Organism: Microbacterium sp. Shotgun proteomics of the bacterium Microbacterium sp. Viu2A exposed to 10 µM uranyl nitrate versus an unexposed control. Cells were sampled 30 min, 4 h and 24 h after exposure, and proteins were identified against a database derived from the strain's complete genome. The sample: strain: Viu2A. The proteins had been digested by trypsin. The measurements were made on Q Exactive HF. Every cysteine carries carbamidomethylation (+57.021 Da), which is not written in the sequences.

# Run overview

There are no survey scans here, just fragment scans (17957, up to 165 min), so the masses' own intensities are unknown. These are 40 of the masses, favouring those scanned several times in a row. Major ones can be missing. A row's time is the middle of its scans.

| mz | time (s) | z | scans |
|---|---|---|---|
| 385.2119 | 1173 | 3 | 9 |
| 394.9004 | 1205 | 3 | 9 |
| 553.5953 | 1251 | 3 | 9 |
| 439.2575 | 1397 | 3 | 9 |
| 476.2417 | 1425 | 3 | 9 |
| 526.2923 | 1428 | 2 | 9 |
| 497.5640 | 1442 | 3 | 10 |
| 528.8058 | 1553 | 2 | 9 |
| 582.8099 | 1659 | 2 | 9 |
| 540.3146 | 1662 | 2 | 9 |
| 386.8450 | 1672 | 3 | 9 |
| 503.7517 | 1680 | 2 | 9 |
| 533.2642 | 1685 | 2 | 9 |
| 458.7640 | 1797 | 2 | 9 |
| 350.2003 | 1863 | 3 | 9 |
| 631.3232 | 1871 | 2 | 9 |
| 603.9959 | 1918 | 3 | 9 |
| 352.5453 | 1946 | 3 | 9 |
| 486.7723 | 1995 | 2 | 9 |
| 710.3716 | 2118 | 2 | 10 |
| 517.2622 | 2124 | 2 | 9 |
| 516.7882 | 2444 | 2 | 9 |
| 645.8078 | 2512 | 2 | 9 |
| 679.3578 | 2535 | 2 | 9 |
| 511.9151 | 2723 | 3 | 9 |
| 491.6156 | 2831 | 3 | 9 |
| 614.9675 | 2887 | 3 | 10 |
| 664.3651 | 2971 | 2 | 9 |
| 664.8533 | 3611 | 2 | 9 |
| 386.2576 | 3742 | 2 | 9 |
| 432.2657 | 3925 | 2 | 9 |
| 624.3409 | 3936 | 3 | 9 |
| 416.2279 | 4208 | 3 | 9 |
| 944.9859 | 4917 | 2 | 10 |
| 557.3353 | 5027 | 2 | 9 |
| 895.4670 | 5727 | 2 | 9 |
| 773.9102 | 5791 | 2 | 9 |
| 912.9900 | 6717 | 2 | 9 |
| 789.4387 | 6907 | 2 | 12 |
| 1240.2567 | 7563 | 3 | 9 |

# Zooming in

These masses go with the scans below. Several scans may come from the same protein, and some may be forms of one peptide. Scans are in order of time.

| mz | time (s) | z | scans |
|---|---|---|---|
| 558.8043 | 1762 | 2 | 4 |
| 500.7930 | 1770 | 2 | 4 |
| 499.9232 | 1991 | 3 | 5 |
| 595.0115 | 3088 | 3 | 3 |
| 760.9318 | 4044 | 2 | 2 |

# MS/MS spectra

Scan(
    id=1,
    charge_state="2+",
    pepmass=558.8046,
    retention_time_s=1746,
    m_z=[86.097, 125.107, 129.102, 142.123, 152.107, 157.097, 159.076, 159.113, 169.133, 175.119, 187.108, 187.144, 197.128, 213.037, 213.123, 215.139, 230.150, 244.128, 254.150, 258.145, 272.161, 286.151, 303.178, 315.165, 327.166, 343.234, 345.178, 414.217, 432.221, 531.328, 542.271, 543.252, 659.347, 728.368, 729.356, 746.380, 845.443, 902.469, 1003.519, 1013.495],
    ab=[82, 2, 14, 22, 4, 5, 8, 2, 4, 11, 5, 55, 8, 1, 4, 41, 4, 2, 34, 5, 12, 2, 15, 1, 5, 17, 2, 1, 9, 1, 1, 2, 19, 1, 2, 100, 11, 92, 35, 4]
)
Explained peaks:
* 86.097 = immonium L/I
* 129.102 = GV-28 internal
* 157.097 = GV internal
* 159.076 = TG internal
* 159.113 = VS-28 internal
* 175.119 = y1
* 187.108 = VS internal
* 187.144 = a2
* 197.128 = b2-18
* 215.139 = b2
* 244.128 = GVS internal
* 254.150 = b3-18
* 258.145 = TGV internal
* 272.161 = b3
* 286.151 = y2-17
* 303.178 = y2
* 315.165 = SVQ internal
* 345.178 = TGVS internal
* 432.221 = y3
* 542.271 = y4-18
* 543.252 = y4-17
* 659.347 = y5
* 728.368 = y6-18
* 729.356 = y6-17
* 746.380 = y6
* 845.443 = y7
* 902.469 = y8
* 1003.519 = y9
Proposed sequence: ITGVSVQEQR (confidence 99%)
Source protein: 30S ribosomal protein S18 (rpsR, A0ACD4B6I2, Microbacterium maritypicum)

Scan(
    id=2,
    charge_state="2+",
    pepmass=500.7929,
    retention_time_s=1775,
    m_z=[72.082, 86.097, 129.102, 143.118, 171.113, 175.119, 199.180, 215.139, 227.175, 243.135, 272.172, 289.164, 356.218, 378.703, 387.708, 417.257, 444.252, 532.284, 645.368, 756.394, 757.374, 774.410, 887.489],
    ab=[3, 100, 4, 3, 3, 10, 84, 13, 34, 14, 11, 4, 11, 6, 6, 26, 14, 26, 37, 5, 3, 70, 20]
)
Explained peaks:
* 86.097 = immonium L/I
* 175.119 = y1
* 199.180 = a2
* 215.139 = LE-28 internal
* 227.175 = b2
* 243.135 = LE internal
* 289.164 = y2
* 356.218 = b3
* 378.703 = y6-18^2+
* 387.708 = y6^2+
* 417.257 = y3
* 444.252 = y7^2+
* 532.284 = y4
* 645.368 = y5
* 756.394 = y6-18
* 774.410 = y6
* 887.489 = y7
Proposed sequence: ILELDKNR (confidence 99%)
Source protein: 30S ribosomal protein S1 (rpsA, A0ACD4B9M4, Microbacterium maritypicum)

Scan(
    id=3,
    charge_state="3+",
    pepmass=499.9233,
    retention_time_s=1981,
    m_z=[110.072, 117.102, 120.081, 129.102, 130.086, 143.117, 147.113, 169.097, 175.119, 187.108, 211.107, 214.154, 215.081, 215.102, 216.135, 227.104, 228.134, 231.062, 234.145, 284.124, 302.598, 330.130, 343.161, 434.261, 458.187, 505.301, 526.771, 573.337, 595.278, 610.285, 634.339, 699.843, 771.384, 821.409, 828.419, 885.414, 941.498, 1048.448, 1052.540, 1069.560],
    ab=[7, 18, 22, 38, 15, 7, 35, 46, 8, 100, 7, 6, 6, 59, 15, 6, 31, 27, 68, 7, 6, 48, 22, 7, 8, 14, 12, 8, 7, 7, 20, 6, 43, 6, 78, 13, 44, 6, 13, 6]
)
Explained peaks:
* 110.072 = immonium H
* 129.102 = y1-18
* 130.086 = y1-17
* 147.113 = y1
* 187.108 = a2
* 215.102 = b2
* 216.135 = y2-18
* 228.134 = VQ internal
* 231.062 = DD internal
* 234.145 = y2
* 330.130 = b3
* 343.161 = DVQ internal
* 434.261 = y4
* 458.187 = DDVQ internal
* 505.301 = y5
* 526.771 = y10-17^2+
* 634.339 = y6
* 699.843 = y13^2+
* 828.419 = y8
* 941.498 = y9
* 1052.540 = y10-17
* 1069.560 = y10
Proposed sequence: VDDVQLGHEATVSK (confidence 99%)
Source protein: Fe-S cluster assembly protein SufB (sufB, A0ACD4BAD8, Microbacterium maritypicum)

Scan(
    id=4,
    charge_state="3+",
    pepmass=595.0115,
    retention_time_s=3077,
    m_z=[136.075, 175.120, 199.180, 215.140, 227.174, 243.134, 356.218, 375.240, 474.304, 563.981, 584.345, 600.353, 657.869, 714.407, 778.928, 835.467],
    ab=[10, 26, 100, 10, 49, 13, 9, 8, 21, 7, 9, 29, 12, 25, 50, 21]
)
Compared with scan 2, this peptide measures about 782.44 Da heavier. The peaks in common include that scan's b2, b3 and y1. Shifted by that mass, divided by the ion's charge: that scan's y6^2+ to 778.928 (y13^2+ here), y7^2+ to 835.467 (y14^2+ here).
Explained peaks:
* 175.120 = y1
* 199.180 = a2
* 215.140 = LE-28 internal
* 227.174 = b2
* 243.134 = LE internal
* 356.218 = b3
* 375.240 = y3
* 474.304 = y4
* 600.353 = y10^2+
* 657.869 = y11^2+
* 714.407 = y12^2+
* 778.928 = y13^2+
* 835.467 = y14^2+
Proposed sequence: ILELDKNRNNVVLSR (confidence 99%)
Source protein: 30S ribosomal protein S1 (rpsA, A0ACD4B9M4, Microbacterium maritypicum)

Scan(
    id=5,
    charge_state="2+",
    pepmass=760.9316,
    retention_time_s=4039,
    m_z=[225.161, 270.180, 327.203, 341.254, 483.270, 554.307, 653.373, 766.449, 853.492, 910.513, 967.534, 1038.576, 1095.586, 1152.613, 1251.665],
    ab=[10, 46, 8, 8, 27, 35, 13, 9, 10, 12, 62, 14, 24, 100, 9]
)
Explained peaks:
* 270.180 = b3
* 483.270 = y5
* 554.307 = y6
* 653.373 = y7
* 766.449 = y8
* 853.492 = y9
* 910.513 = y10
* 967.534 = y11
* 1038.576 = b13
* 1095.586 = y13
* 1152.613 = y14
* 1251.665 = y15
Proposed sequence: LGVVGGAGGSLVAPGGPR (confidence 99%)
Source protein: NAD(P)H-binding protein (PWF71_12820, A0AAJ5V9B4, Microbacterium maritypicum)

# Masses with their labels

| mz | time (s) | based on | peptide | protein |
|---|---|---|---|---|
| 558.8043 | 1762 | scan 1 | ITGVSVQEQR | rpsR |
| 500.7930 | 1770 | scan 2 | ILELDKNR | rpsA |
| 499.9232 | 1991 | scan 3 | VDDVQLGHEATVSK | sufB |
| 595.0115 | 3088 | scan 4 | ILELDKNRNNVVLSR | rpsA |
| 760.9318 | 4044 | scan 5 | LGVVGGAGGSLVAPGGPR | NAD(P)H-binding protein (A0AAJ5V9B4) |

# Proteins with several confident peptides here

- Scans 2 and 4: 2 peptides of 30S ribosomal protein S1 (rpsA, A0ACD4B9M4, Microbacterium maritypicum). These scans cover residues 175-189 of its 484 residues.